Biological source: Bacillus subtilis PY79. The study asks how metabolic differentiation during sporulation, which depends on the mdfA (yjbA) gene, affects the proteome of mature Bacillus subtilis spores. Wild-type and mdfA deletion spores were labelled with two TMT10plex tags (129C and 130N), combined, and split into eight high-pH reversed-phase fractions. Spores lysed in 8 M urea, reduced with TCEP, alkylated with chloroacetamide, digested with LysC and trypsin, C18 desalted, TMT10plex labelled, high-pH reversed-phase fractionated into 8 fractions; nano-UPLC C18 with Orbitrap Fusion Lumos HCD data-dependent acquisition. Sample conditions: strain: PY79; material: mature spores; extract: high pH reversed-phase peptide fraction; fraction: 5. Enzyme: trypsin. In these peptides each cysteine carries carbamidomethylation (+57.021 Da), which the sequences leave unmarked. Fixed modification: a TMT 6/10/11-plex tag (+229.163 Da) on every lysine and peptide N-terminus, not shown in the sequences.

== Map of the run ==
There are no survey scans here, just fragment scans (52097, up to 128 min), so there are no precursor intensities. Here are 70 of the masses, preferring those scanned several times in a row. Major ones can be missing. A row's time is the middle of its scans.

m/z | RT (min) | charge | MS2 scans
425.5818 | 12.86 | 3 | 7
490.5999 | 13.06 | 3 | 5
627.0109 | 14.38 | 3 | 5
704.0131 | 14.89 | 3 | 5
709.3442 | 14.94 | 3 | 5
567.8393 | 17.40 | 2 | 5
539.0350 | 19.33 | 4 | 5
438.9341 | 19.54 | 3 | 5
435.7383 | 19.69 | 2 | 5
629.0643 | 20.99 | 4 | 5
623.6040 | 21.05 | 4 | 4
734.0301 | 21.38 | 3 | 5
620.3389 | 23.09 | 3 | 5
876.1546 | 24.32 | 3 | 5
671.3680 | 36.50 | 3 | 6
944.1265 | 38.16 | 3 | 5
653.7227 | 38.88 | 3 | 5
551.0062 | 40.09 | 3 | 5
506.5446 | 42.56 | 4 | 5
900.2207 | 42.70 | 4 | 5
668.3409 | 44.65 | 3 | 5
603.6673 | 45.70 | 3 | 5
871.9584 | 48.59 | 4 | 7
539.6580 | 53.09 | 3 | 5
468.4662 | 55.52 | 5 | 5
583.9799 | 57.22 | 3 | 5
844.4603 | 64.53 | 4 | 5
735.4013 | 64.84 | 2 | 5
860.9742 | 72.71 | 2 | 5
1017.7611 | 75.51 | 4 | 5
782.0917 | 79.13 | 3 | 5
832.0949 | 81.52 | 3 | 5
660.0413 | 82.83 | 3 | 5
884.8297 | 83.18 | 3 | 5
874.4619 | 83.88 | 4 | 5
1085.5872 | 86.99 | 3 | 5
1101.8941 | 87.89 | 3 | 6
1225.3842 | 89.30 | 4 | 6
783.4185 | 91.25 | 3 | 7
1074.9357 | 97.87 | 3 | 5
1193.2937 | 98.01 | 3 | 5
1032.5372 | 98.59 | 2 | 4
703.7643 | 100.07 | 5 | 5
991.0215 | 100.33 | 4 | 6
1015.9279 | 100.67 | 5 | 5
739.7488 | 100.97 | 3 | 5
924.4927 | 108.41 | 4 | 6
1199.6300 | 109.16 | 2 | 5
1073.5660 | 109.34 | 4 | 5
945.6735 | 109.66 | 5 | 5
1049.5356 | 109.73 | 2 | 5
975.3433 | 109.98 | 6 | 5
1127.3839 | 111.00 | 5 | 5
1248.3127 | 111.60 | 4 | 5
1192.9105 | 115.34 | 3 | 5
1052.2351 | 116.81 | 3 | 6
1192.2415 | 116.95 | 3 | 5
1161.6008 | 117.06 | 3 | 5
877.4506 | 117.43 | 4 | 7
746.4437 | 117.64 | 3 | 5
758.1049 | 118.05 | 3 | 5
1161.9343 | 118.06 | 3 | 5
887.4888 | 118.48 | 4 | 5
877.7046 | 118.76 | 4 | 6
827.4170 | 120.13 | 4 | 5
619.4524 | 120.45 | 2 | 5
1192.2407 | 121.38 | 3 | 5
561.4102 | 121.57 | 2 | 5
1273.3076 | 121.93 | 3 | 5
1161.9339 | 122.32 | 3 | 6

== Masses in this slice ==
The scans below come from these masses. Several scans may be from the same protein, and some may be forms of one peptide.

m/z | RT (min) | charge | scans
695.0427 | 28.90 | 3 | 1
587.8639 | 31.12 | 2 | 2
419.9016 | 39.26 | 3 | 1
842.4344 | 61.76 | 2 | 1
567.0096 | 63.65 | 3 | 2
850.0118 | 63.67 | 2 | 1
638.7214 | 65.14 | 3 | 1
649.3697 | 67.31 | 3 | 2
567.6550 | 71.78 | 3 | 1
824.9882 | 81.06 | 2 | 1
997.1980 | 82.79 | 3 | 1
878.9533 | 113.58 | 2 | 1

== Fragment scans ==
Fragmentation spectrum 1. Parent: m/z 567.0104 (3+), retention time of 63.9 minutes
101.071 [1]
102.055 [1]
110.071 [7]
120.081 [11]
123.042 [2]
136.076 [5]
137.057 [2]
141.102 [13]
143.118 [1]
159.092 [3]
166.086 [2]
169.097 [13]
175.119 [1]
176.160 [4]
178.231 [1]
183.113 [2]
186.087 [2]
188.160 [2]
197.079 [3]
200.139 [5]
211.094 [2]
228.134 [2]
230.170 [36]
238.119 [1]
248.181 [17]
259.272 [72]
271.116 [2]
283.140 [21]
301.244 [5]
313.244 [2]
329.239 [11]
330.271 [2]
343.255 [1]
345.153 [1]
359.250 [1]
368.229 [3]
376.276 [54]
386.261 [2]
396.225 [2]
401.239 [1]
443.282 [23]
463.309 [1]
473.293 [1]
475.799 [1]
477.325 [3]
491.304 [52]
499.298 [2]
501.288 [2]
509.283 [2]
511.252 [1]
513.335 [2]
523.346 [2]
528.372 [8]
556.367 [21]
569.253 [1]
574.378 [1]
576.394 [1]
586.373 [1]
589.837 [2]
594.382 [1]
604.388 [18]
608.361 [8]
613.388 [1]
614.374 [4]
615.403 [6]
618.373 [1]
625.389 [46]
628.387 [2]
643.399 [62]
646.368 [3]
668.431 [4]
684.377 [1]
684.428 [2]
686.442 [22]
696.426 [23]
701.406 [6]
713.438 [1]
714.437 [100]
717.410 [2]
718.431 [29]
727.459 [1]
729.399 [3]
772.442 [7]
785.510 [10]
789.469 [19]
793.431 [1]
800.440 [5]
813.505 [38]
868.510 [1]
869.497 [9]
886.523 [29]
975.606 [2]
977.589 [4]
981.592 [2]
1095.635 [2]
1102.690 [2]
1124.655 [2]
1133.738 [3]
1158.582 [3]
Interpretation: VNLSAVPANIDK
Confidence: 99%
Annotated peaks: 141.102 [int. PA-CO] | 169.097 [int. PA] | 186.087 [int. AN] | 200.139 [int. NL-CO] | 228.134 [int. NL] | 230.170 [cleaved tag] | 283.140 [int. PAN] | 301.244 [a1] | 329.239 [b1] | 359.250 [y1-NH3] | 376.276 [y1] | 396.225 [int. PANI] | 443.282 [b2] | 473.293 [y2-H2O] | 491.304 [y2] | 511.252 [int. PANID] | 528.372 [a3] | 556.367 [b3] | 586.373 [y3-H2O] | 604.388 [y3] | 615.403 [a4] | 625.389 [b4-H2O] | 643.399 [b4] | 686.442 [a5] | 696.426 [b5-H2O] | 701.406 [y4-NH3] | 714.437 [b5] | 718.431 [y4] | 772.442 [y5-NH3] | 785.510 [a6] | 789.469 [y5] | 813.505 [b6] | 868.510 [y6-H2O] | 869.497 [y6-NH3] | 886.523 [y6] | 981.592 [b8] | 1095.635 [b9]

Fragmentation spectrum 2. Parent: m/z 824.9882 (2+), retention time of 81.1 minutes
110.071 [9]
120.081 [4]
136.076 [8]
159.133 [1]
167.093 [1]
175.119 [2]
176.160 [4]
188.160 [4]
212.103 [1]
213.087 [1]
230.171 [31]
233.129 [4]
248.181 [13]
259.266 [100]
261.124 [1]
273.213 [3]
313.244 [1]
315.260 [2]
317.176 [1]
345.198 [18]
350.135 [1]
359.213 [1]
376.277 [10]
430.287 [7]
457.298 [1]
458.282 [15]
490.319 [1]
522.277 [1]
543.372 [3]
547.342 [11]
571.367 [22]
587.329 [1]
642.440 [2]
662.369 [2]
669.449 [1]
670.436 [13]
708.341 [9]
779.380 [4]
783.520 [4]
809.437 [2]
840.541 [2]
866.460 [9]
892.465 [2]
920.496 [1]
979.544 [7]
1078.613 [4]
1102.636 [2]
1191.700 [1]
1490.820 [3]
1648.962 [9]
Interpretation: DILVIGFDGNK
Confidence: 99%
Annotated peaks: 120.081 [F immonium] | 230.171 [cleaved tag] | 345.198 [b1] | 376.277 [y1] | 430.287 [a2] | 458.282 [b2] | 490.319 [y2] | 543.372 [a3] | 547.342 [y3] | 571.367 [b3] | 642.440 [a4] | 662.369 [y4] | 670.436 [b4] | 783.520 [b5] | 809.437 [y5] | 840.541 [b6] | 866.460 [y6] | 979.544 [y7] | 1078.613 [y8] | 1102.636 [b8] | 1191.700 [y9] | 1648.962 [precursor]

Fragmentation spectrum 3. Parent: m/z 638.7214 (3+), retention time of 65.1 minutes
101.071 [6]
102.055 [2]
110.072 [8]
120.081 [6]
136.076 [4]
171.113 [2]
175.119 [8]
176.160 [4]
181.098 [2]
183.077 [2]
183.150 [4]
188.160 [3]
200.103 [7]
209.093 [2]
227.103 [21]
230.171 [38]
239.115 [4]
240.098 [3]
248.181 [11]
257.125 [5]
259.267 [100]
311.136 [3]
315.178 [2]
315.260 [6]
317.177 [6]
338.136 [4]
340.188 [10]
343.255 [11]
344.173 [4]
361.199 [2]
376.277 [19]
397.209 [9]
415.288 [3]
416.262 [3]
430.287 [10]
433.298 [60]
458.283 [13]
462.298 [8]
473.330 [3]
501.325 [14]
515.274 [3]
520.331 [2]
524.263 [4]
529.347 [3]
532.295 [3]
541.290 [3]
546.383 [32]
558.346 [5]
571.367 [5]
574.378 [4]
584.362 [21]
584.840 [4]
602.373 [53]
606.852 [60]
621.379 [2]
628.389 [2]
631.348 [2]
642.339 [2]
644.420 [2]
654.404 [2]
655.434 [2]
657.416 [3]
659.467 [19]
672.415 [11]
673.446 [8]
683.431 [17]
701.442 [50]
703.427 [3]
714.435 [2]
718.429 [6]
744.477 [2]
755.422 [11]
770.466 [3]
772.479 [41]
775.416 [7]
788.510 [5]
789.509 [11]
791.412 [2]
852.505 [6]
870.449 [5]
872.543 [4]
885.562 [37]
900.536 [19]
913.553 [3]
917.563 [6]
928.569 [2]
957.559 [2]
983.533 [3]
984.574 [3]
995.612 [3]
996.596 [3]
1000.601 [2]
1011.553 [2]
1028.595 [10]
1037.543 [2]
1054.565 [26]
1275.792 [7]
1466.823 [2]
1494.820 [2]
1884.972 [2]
Interpretation: LSATVAQQPELIGK via the M+1 peak
Confidence: 99%
Annotated peaks: 101.071 [Q immonium] | 102.055 [E immonium] | 171.113 [int. VA] | 200.103 [int. AQ] | 209.093 [int. PE-H2O] | 227.103 [int. PE] | 230.171 [cleaved tag] | 257.125 [int. QQ] | 315.260 [a1] | 340.188 [int. PEL] | 343.255 [b1] | 376.277 [y1] | 415.288 [y2-H2O] | 430.287 [b2] | 433.298 [y2] | 473.330 [a3] | 501.325 [b3] | 546.383 [y3] | 574.378 [a4] | 584.362 [b4-H2O] | 602.373 [b4] | 659.467 [y4] | 673.446 [a5] | 683.431 [b5-H2O] | 701.442 [b5] | 772.479 [b6] | 788.510 [y5] | 789.509 [y5 iso1] | 872.543 [a7] | 885.562 [y6] | 900.536 [b7] | 995.612 [y7-H2O] | 996.596 [y7-NH3] | 1000.601 [a8] | 1028.595 [b8]

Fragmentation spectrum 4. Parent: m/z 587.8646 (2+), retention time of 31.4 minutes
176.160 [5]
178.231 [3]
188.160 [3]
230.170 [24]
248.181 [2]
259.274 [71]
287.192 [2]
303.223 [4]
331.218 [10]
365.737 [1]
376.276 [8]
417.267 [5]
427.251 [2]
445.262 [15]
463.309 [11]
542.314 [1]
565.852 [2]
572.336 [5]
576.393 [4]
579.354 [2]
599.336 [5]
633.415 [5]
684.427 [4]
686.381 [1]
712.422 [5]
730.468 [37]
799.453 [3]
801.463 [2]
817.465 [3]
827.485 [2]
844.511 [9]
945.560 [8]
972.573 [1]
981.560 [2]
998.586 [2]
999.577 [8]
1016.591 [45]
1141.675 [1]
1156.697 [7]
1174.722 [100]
Interpretation: TNPGLSK
Confidence: 99%
Annotated peaks: 230.170 [cleaved tag] | 303.223 [a1] | 331.218 [b1] | 365.737 [y5++] | 376.276 [y1] | 417.267 [a2] | 427.251 [b2-H2O] | 445.262 [b2] | 463.309 [y2] | 542.314 [b3] | 576.393 [y3] | 579.354 [precursor-NH3++] | 599.336 [b4] | 633.415 [y4] | 684.427 [a5] | 712.422 [b5] | 730.468 [y5] | 799.453 [b6] | 827.485 [y6-NH3] | 844.511 [y6] | 1174.722 [precursor]

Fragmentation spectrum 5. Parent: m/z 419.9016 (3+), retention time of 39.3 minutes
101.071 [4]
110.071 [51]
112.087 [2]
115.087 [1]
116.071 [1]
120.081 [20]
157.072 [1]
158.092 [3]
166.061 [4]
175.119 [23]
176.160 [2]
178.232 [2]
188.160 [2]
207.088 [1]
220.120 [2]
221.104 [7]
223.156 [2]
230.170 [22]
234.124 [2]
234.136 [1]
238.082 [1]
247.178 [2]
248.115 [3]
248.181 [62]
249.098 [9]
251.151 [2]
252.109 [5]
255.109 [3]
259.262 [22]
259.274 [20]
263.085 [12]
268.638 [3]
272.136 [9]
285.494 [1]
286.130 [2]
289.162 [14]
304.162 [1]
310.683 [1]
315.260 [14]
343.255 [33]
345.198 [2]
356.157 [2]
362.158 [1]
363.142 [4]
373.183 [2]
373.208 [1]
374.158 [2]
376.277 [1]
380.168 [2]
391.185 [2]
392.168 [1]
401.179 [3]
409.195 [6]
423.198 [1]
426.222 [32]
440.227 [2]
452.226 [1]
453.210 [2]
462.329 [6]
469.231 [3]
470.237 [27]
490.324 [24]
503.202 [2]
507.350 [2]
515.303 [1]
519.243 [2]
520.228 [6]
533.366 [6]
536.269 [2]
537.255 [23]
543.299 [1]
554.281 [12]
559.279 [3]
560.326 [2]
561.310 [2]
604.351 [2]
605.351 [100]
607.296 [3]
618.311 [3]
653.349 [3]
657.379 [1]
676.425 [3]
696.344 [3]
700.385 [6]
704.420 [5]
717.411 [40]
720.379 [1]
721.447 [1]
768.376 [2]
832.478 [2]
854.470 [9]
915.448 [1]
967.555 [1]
Interpretation: LFDVQHNR
Confidence: 99%
Annotated peaks: 101.071 [Q immonium] | 110.071 [H immonium] | 112.087 [R-NH3 immonium] | 120.081 [F immonium] | 158.092 [y1-NH3] | 175.119 [y1] | 230.170 [cleaved tag] | 252.109 [int. HN] | 272.136 [y2-NH3] | 289.162 [y2] | 315.260 [a1] | 343.255 [b1] | 380.168 [int. QHN] | 409.195 [y3-NH3] | 426.222 [y3] | 462.329 [a2] | 490.324 [b2] | 536.269 [y4-H2O] | 537.255 [y4-NH3] | 554.281 [y4] | 605.351 [b3] | 653.349 [y5] | 676.425 [a4] | 704.420 [b4] | 768.376 [y6] | 832.478 [b5] | 915.448 [y7]

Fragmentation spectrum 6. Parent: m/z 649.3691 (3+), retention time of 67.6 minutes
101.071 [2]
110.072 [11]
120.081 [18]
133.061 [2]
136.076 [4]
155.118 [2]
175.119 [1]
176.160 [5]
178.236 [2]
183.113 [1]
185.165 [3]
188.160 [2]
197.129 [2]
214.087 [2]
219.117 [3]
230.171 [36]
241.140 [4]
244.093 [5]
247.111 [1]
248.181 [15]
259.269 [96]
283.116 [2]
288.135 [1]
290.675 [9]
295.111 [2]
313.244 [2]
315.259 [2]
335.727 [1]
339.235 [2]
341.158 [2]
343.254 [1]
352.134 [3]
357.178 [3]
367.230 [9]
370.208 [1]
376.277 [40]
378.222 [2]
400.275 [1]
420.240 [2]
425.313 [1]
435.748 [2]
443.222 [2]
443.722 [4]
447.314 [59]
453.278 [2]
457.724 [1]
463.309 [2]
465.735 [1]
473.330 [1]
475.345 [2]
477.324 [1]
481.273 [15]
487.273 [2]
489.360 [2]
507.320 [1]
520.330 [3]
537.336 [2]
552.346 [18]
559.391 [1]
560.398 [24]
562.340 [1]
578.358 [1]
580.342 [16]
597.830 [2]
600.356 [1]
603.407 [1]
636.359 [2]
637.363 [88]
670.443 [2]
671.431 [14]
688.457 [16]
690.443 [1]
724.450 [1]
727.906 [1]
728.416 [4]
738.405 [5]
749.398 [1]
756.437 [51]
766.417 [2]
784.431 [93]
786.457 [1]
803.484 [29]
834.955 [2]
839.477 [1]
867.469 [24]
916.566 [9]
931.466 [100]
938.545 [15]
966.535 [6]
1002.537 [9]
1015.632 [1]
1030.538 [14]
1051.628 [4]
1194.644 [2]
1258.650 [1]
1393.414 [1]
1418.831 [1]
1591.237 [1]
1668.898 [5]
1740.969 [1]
Interpretation: HNVGFM[Oxidation]VIDQLAK
Confidence: 99%
Annotated peaks: 101.071 [Q immonium] | 110.072 [H immonium] | 120.081 [F immonium] | 219.117 [int. M[Oxidation]V-CO] | 230.171 [cleaved tag] | 241.140 [b2++] | 244.093 [int. DQ] | 247.111 [int. M[Oxidation]V] | 290.675 [b3++] | 295.111 [int. FM[Oxidation]] | 339.235 [a1] | 352.134 [int. GFM[Oxidation]] | 357.178 [int. IDQ] | 367.230 [b1] | 376.277 [y1] | 447.314 [y2] | 453.278 [a2] | 457.724 [b6-NH3++] | 481.273 [b2] | 552.346 [a3] | 560.398 [y3] | 580.342 [b3] | 637.363 [b4] | 670.443 [y4-H2O] | 671.431 [y4-NH3] | 688.457 [y4] | 756.437 [a5] | 766.417 [b5-H2O] | 784.431 [b5] | 786.457 [y5-NH3] | 803.484 [y5] | 867.469 [b6-CH4SO] | 916.566 [y6] | 931.466 [b6] | 966.535 [b7-CH4SO] | 1002.537 [a7] | 1015.632 [y7] | 1030.538 [b7] | 1194.644 [b9-CH4SO] | 1258.650 [b9]

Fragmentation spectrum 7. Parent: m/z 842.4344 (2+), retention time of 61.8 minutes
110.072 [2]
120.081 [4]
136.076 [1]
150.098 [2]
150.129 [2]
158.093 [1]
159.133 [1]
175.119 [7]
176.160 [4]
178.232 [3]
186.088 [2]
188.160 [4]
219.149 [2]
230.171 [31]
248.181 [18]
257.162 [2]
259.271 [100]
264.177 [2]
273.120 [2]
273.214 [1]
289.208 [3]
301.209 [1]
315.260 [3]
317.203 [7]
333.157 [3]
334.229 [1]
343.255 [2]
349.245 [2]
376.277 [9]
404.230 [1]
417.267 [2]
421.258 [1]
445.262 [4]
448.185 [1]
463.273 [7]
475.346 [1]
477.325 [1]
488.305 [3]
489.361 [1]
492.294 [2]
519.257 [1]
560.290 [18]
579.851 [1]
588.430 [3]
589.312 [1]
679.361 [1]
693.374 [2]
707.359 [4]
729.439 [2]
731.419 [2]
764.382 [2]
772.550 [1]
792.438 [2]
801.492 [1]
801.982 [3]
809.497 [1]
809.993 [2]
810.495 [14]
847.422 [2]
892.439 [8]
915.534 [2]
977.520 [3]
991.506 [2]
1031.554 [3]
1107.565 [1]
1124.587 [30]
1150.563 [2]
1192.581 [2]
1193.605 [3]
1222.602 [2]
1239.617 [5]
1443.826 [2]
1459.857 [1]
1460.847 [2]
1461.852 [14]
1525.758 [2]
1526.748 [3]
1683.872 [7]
Interpretation: SQN[Deamidated]FGQVSNAFVR
Confidence: 99%
Annotated peaks: 120.081 [F immonium] | 158.093 [y1-NH3] | 175.119 [y1] | 230.171 [cleaved tag] | 257.162 [y2-NH3] | 273.120 [int. SNA] | 289.208 [a1] | 317.203 [b1] | 333.157 [int. FGQ] | 404.230 [y3-NH3] | 417.267 [a2] | 421.258 [y3] | 445.262 [b2] | 448.185 [int. QN[Deamidated]FG] | 492.294 [y4] | 560.290 [b3] | 589.312 [y5-NH3] | 679.361 [a4] | 693.374 [y6] | 707.359 [b4] | 764.382 [b5] | 792.438 [y7] | 892.439 [b6] | 977.520 [y9] | 991.506 [b7] | 1107.565 [y10-NH3] | 1124.587 [y10] | 1192.581 [b9] | 1239.617 [y11] | 1683.872 [precursor]

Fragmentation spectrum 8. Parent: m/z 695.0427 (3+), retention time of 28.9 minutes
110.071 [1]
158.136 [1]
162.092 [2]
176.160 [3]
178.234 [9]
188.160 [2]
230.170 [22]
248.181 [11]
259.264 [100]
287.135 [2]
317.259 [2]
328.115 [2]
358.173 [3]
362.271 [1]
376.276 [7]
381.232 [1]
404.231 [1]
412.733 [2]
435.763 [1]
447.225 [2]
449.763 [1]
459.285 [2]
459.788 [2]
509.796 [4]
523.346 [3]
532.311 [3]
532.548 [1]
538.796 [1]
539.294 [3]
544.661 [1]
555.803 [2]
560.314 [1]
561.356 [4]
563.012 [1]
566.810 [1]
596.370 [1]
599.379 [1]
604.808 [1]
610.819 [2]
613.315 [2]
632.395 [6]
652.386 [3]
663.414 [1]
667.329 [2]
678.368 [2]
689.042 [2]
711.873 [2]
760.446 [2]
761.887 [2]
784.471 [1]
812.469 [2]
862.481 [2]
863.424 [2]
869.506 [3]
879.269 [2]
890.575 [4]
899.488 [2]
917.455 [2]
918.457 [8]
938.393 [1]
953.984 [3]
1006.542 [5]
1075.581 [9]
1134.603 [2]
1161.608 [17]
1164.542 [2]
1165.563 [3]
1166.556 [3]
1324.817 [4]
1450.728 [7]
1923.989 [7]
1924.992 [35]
Interpretation: GCIKCGSTEAGQK
Confidence: 90%
Annotated peaks: 230.170 [cleaved tag] | 376.276 [y1] | 447.225 [b2] | 459.285 [b4++] | 532.311 [a3] | 539.294 [b5++] | 560.314 [b3] | 561.356 [y3] | 632.395 [y4] | 689.042 [precursor-H2O+++] | 761.887 [b10++] | 862.481 [y6] | 1006.542 [y8] | 1134.603 [b6] | 1166.556 [y9]

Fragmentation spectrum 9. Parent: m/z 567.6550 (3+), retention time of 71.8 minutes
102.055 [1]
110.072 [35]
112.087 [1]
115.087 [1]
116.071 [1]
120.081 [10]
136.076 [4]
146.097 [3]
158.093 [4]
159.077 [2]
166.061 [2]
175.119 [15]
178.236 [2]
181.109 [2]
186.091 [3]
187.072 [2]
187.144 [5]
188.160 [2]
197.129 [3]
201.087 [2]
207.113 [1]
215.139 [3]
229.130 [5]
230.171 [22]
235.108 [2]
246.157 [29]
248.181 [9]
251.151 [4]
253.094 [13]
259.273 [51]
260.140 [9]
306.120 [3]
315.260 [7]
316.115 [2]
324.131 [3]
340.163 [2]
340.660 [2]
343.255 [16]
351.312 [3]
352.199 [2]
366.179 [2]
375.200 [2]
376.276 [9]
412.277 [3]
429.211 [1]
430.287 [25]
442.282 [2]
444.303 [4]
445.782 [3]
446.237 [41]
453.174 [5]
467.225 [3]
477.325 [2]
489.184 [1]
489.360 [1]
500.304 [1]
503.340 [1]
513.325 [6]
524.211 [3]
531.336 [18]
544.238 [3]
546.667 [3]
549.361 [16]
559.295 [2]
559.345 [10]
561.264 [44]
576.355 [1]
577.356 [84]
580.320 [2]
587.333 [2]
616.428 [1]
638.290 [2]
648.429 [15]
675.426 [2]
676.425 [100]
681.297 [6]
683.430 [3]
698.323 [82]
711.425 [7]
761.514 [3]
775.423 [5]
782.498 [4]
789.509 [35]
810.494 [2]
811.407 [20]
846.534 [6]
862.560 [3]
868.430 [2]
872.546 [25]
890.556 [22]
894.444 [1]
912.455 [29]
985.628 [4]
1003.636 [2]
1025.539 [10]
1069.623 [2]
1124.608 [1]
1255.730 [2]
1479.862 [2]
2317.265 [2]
Interpretation: ISFVITIHDAEAR
Confidence: 99%
Annotated peaks: 102.055 [E immonium] | 110.072 [H immonium] | 112.087 [R-NH3 immonium] | 120.081 [F immonium] | 158.093 [y1-NH3] | 159.077 [int. DA-CO] | 175.119 [y1] | 187.072 [int. DA] | 187.144 [int. IT-CO] | 197.129 [int. IT-H2O] | 201.087 [int. AE] | 207.113 [int. SF-CO] | 215.139 [int. IT] | 229.130 [y2-NH3] | 230.171 [cleaved tag] | 235.108 [int. SF] | 246.157 [y2] | 251.151 [int. IH] | 253.094 [int. HD] | 315.260 [a1] | 316.115 [int. DAE] | 324.131 [int. HDA] | 340.660 [y6-H2O++] | 343.255 [b1] | 352.199 [int. TIH] | 366.179 [int. IHD] | 375.200 [y3] | 412.277 [b2-H2O] | 429.211 [y4-NH3] | 430.287 [b2] | 446.237 [y4] | 453.174 [int. HDAE] | 467.225 [int. TIHD] | 544.238 [y5-NH3] | 549.361 [a3] | 559.345 [b3-H2O] | 561.264 [y5] | 577.356 [b3] | 648.429 [a4] | 676.425 [b4] | 681.297 [y6-NH3] | 698.323 [y6] | 761.514 [a5] | 789.509 [b5] | 811.407 [y7] | 862.560 [a6] | 872.546 [b6-H2O] | 890.556 [b6] | 894.444 [y8-H2O] | 912.455 [y8] | 985.628 [b7-H2O] | 1003.636 [b7] | 1025.539 [y9] | 1124.608 [y10] | 1255.730 [b9]

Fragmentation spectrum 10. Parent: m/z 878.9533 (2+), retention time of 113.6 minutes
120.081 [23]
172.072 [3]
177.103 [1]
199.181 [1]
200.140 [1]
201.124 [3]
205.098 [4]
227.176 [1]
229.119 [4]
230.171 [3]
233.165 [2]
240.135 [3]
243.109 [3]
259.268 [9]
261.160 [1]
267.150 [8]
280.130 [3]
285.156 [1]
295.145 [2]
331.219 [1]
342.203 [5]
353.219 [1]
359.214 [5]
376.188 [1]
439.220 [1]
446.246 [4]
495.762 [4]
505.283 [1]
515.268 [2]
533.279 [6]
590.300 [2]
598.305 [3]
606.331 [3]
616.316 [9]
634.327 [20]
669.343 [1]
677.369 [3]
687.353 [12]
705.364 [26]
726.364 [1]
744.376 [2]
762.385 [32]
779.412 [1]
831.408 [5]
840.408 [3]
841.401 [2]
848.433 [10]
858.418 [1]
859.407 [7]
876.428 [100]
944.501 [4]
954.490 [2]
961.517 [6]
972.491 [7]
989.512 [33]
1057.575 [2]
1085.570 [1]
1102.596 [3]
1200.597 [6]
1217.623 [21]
Interpretation: ESSTAGNILDLFFGG
Confidence: 99%
Annotated peaks: 120.081 [F immonium] | 172.072 [int. GN] | 177.103 [int. FG-CO] | 199.181 [int. IL-CO] | 201.124 [int. LD-CO] | 205.098 [int. FG] | 227.176 [int. IL] | 229.119 [int. LD] | 230.171 [cleaved tag] | 233.165 [int. LF-CO] | 243.109 [int. AGN] | 261.160 [int. LF] | 267.150 [int. FF-CO] | 280.130 [y3] | 285.156 [int. GNI] | 295.145 [int. FF] | 331.219 [a1] | 342.203 [int. ILD] | 359.214 [b1] | 376.188 [int. DLF] | 446.246 [b2] | 505.283 [a3] | 515.268 [b3-H2O] | 533.279 [b3] | 606.331 [a4] | 616.316 [b4-H2O] | 634.327 [b4] | 677.369 [a5] | 687.353 [b5-H2O] | 705.364 [b5] | 744.376 [b6-H2O] | 762.385 [b6] | 848.433 [a7] | 858.418 [b7-H2O] | 859.407 [b7-NH3] | 876.428 [b7] | 961.517 [a8] | 972.491 [b8-NH3] | 989.512 [b8] | 1085.570 [b9-NH3] | 1102.596 [b9] | 1200.597 [b10-NH3] | 1217.623 [b10]

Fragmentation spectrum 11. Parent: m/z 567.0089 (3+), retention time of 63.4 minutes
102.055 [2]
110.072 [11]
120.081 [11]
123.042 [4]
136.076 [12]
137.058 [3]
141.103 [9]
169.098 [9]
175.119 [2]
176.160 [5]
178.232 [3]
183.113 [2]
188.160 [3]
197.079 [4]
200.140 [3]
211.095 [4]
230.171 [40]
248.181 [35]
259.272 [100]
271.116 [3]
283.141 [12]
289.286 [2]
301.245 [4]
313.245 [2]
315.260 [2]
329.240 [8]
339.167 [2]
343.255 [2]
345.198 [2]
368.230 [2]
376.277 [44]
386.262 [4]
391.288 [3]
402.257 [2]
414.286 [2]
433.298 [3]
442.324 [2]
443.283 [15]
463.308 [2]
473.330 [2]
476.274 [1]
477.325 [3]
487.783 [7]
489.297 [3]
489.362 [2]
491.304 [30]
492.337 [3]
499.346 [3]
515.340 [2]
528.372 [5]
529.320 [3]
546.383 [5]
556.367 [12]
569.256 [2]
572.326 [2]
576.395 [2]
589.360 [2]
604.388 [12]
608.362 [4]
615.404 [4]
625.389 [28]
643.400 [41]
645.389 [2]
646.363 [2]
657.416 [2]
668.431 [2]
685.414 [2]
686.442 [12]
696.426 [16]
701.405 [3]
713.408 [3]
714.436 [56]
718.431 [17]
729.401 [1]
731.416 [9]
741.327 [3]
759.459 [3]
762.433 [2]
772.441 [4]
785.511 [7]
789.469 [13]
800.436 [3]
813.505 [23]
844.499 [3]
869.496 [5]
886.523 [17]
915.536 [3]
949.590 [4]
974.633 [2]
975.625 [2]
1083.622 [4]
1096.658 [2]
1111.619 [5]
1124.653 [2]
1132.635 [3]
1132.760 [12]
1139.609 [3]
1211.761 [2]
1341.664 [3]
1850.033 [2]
Same precursor as scan 1. Shared peaks include scan 1's b5, b6, y1, y2, y3, y4, y5 and y6.
Interpretation: VNLSAVPANIDK
Confidence: 99%
Annotated peaks: 141.103 [int. PA-CO] | 169.098 [int. PA] | 230.171 [cleaved tag] | 283.141 [int. PAN] | 301.245 [a1] | 329.240 [b1] | 376.277 [y1] | 443.283 [b2] | 491.304 [y2] | 528.372 [a3] | 556.367 [b3] | 604.388 [y3] | 615.404 [a4] | 625.389 [b4-H2O] | 643.400 [b4] | 686.442 [a5] | 696.426 [b5-H2O] | 701.405 [y4-NH3] | 714.436 [b5] | 718.431 [y4] | 772.441 [y5-NH3] | 785.511 [a6] | 789.469 [y5] | 813.505 [b6] | 869.496 [y6-NH3] | 886.523 [y6]

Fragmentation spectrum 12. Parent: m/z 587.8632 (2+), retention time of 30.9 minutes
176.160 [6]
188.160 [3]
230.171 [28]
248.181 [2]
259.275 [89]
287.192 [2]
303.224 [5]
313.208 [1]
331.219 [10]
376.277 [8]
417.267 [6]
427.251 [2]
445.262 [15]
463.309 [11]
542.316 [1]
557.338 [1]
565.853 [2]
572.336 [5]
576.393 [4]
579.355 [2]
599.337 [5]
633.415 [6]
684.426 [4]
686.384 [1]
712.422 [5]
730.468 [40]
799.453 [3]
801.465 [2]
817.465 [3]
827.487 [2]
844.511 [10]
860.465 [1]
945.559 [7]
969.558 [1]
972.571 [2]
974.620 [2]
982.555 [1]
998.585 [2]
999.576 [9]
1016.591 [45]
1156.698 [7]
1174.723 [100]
The same precursor as scan 4. Recurring here: that scan's b5, b6, y1, y2, y3, y4, y5 and y6.
Interpretation: TNPGLSK
Confidence: 99%
Annotated peaks: 230.171 [cleaved tag] | 303.224 [a1] | 331.219 [b1] | 376.277 [y1] | 417.267 [a2] | 427.251 [b2-H2O] | 445.262 [b2] | 463.309 [y2] | 542.316 [b3] | 576.393 [y3] | 579.355 [precursor-NH3++] | 599.337 [b4] | 633.415 [y4] | 684.426 [a5] | 712.422 [b5] | 730.468 [y5] | 799.453 [b6] | 827.487 [y6-NH3] | 844.511 [y6] | 1174.723 [precursor]

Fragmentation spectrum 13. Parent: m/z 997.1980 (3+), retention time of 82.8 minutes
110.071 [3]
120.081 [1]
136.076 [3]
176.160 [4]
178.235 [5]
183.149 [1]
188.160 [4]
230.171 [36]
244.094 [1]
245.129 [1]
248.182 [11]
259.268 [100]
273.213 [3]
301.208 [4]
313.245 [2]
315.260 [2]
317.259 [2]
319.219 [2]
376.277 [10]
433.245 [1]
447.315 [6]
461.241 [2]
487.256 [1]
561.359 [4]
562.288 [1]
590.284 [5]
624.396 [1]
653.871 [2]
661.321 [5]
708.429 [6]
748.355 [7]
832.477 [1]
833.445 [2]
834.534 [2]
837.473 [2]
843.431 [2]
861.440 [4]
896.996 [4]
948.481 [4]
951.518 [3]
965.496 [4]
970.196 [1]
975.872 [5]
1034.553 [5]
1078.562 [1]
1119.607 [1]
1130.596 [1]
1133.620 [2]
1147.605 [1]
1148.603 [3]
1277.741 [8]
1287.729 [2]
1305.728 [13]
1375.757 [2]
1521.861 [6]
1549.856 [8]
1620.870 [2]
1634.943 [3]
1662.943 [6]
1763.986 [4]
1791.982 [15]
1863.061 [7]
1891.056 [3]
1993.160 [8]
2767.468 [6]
Interpretation: ACEASLSKPFLEVM[Oxidation]NEFNAK via the M+1 peak
Confidence: 99%
Annotated peaks: 120.081 [F immonium] | 230.171 [cleaved tag] | 273.213 [a1] | 301.208 [b1] | 376.277 [y1] | 433.245 [a2] | 447.315 [y2] | 461.241 [b2] | 487.256 [int. PFLE] | 561.359 [y3] | 562.288 [a3] | 590.284 [b3] | 661.321 [b4] | 708.429 [y4] | 748.355 [b5] | 833.445 [a6] | 837.473 [y5] | 843.431 [b6-H2O] | 861.440 [b6] | 948.481 [b7] | 951.518 [y6] | 1034.553 [y7-CH4SO] | 1133.620 [y8-CH4SO] | 1277.741 [a8] | 1287.729 [b8-H2O] | 1305.728 [b8] | 1375.757 [y10-CH4SO] | 1521.861 [a10] | 1549.856 [b10] | 1634.943 [a11] | 1662.943 [b11] | 1763.986 [a12] | 1791.982 [b12] | 1863.061 [a13] | 1891.056 [b13]

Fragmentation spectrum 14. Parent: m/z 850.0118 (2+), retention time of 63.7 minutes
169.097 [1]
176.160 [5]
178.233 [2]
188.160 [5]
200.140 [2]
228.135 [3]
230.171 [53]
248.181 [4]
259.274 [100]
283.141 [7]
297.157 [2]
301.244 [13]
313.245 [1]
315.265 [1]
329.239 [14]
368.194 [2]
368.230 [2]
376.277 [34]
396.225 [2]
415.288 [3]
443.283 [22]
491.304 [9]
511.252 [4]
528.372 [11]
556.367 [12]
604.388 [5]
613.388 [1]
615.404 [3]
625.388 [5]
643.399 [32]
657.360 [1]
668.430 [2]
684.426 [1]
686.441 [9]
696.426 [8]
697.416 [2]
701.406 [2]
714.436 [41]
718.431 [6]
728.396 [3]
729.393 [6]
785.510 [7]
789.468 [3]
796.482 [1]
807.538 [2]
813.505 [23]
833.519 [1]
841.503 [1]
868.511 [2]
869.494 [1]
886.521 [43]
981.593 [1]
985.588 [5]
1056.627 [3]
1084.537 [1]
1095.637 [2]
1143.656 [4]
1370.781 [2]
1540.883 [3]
Same neutral mass as scan 1, at another charge and at about the same time. The peaks in common include that scan's b8, b9, y1, y2, y3, y4, y5 and y6.
Interpretation: VNLSAVPANIDK
Confidence: 99%
Annotated peaks: 169.097 [int. PA] | 200.140 [int. NL-CO] | 228.135 [int. NL] | 230.171 [cleaved tag] | 283.141 [int. PAN] | 301.244 [a1] | 329.239 [b1] | 376.277 [y1] | 396.225 [int. PANI] | 415.288 [a2] | 443.283 [b2] | 491.304 [y2] | 511.252 [int. PANID] | 528.372 [a3] | 556.367 [b3] | 604.388 [y3] | 615.404 [a4] | 625.388 [b4-H2O] | 643.399 [b4] | 686.441 [a5] | 696.426 [b5-H2O] | 697.416 [b5-NH3] | 701.406 [y4-NH3] | 714.436 [b5] | 718.431 [y4] | 785.510 [a6] | 789.468 [y5] | 796.482 [b6-NH3] | 813.505 [b6] | 841.503 [precursor-NH3++] | 868.511 [y6-H2O] | 869.494 [y6-NH3] | 886.521 [y6] | 981.593 [b8] | 985.588 [y7] | 1056.627 [y8] | 1095.637 [b9] | 1143.656 [y9] | 1370.781 [y11]

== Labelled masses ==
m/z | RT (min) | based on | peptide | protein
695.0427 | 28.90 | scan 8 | GCIKCGSTEAGQK | ypzJ
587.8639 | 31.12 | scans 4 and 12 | TNPGLSK | yceD
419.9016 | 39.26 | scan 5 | LFDVQHNR | ypzJ
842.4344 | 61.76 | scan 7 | SQN[Deamidated]FGQVSNAFVR | yceD (or a close relative)
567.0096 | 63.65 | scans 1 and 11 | VNLSAVPANIDK | yceD
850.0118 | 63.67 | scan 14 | VNLSAVPANIDK | yceD
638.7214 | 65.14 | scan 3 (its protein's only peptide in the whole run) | LSATVAQQPELIGK via the M+1 peak | rbsB (rests on one peptide)
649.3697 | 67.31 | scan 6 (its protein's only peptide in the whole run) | HNVGFM[Oxidation]VIDQLAK | pth (rests on one peptide)
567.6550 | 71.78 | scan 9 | ISFVITIHDAEAR | yceD
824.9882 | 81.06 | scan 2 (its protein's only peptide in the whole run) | DILVIGFDGNK | rbsB (rests on one peptide)
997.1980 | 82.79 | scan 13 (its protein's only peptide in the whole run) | ACEASLSKPFLEVM[Oxidation]NEFNAK via the M+1 peak | pth (rests on one peptide)
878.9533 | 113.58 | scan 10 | ESSTAGNILDLFFGG | ypzJ

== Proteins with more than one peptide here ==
- Scans 1, 4, 7, 9, 11, 12 and 14: 4 peptides of General stress protein 16U (yceD, P80875). These scans cover residues 16-22 and 94-131 of its 193 residues. 1 of the peptides could also come from a close relative.
- Scans 2 and 3: 2 peptides of Ribose import binding protein RbsB (rbsB, P36949). These scans cover residues 242-252 and 263-276 of its 305 residues.
- Scans 5, 8 and 10: 3 peptides of Uncharacterized protein YpzJ (ypzJ, C0H447). These scans cover residues 5-17, 29-36 and 54-68 of its 68 residues.
- Scans 6 and 13: 2 peptides of Peptidyl-tRNA hydrolase (pth, P37470). These scans cover residues 19-31 and 168-187 of its 188 residues.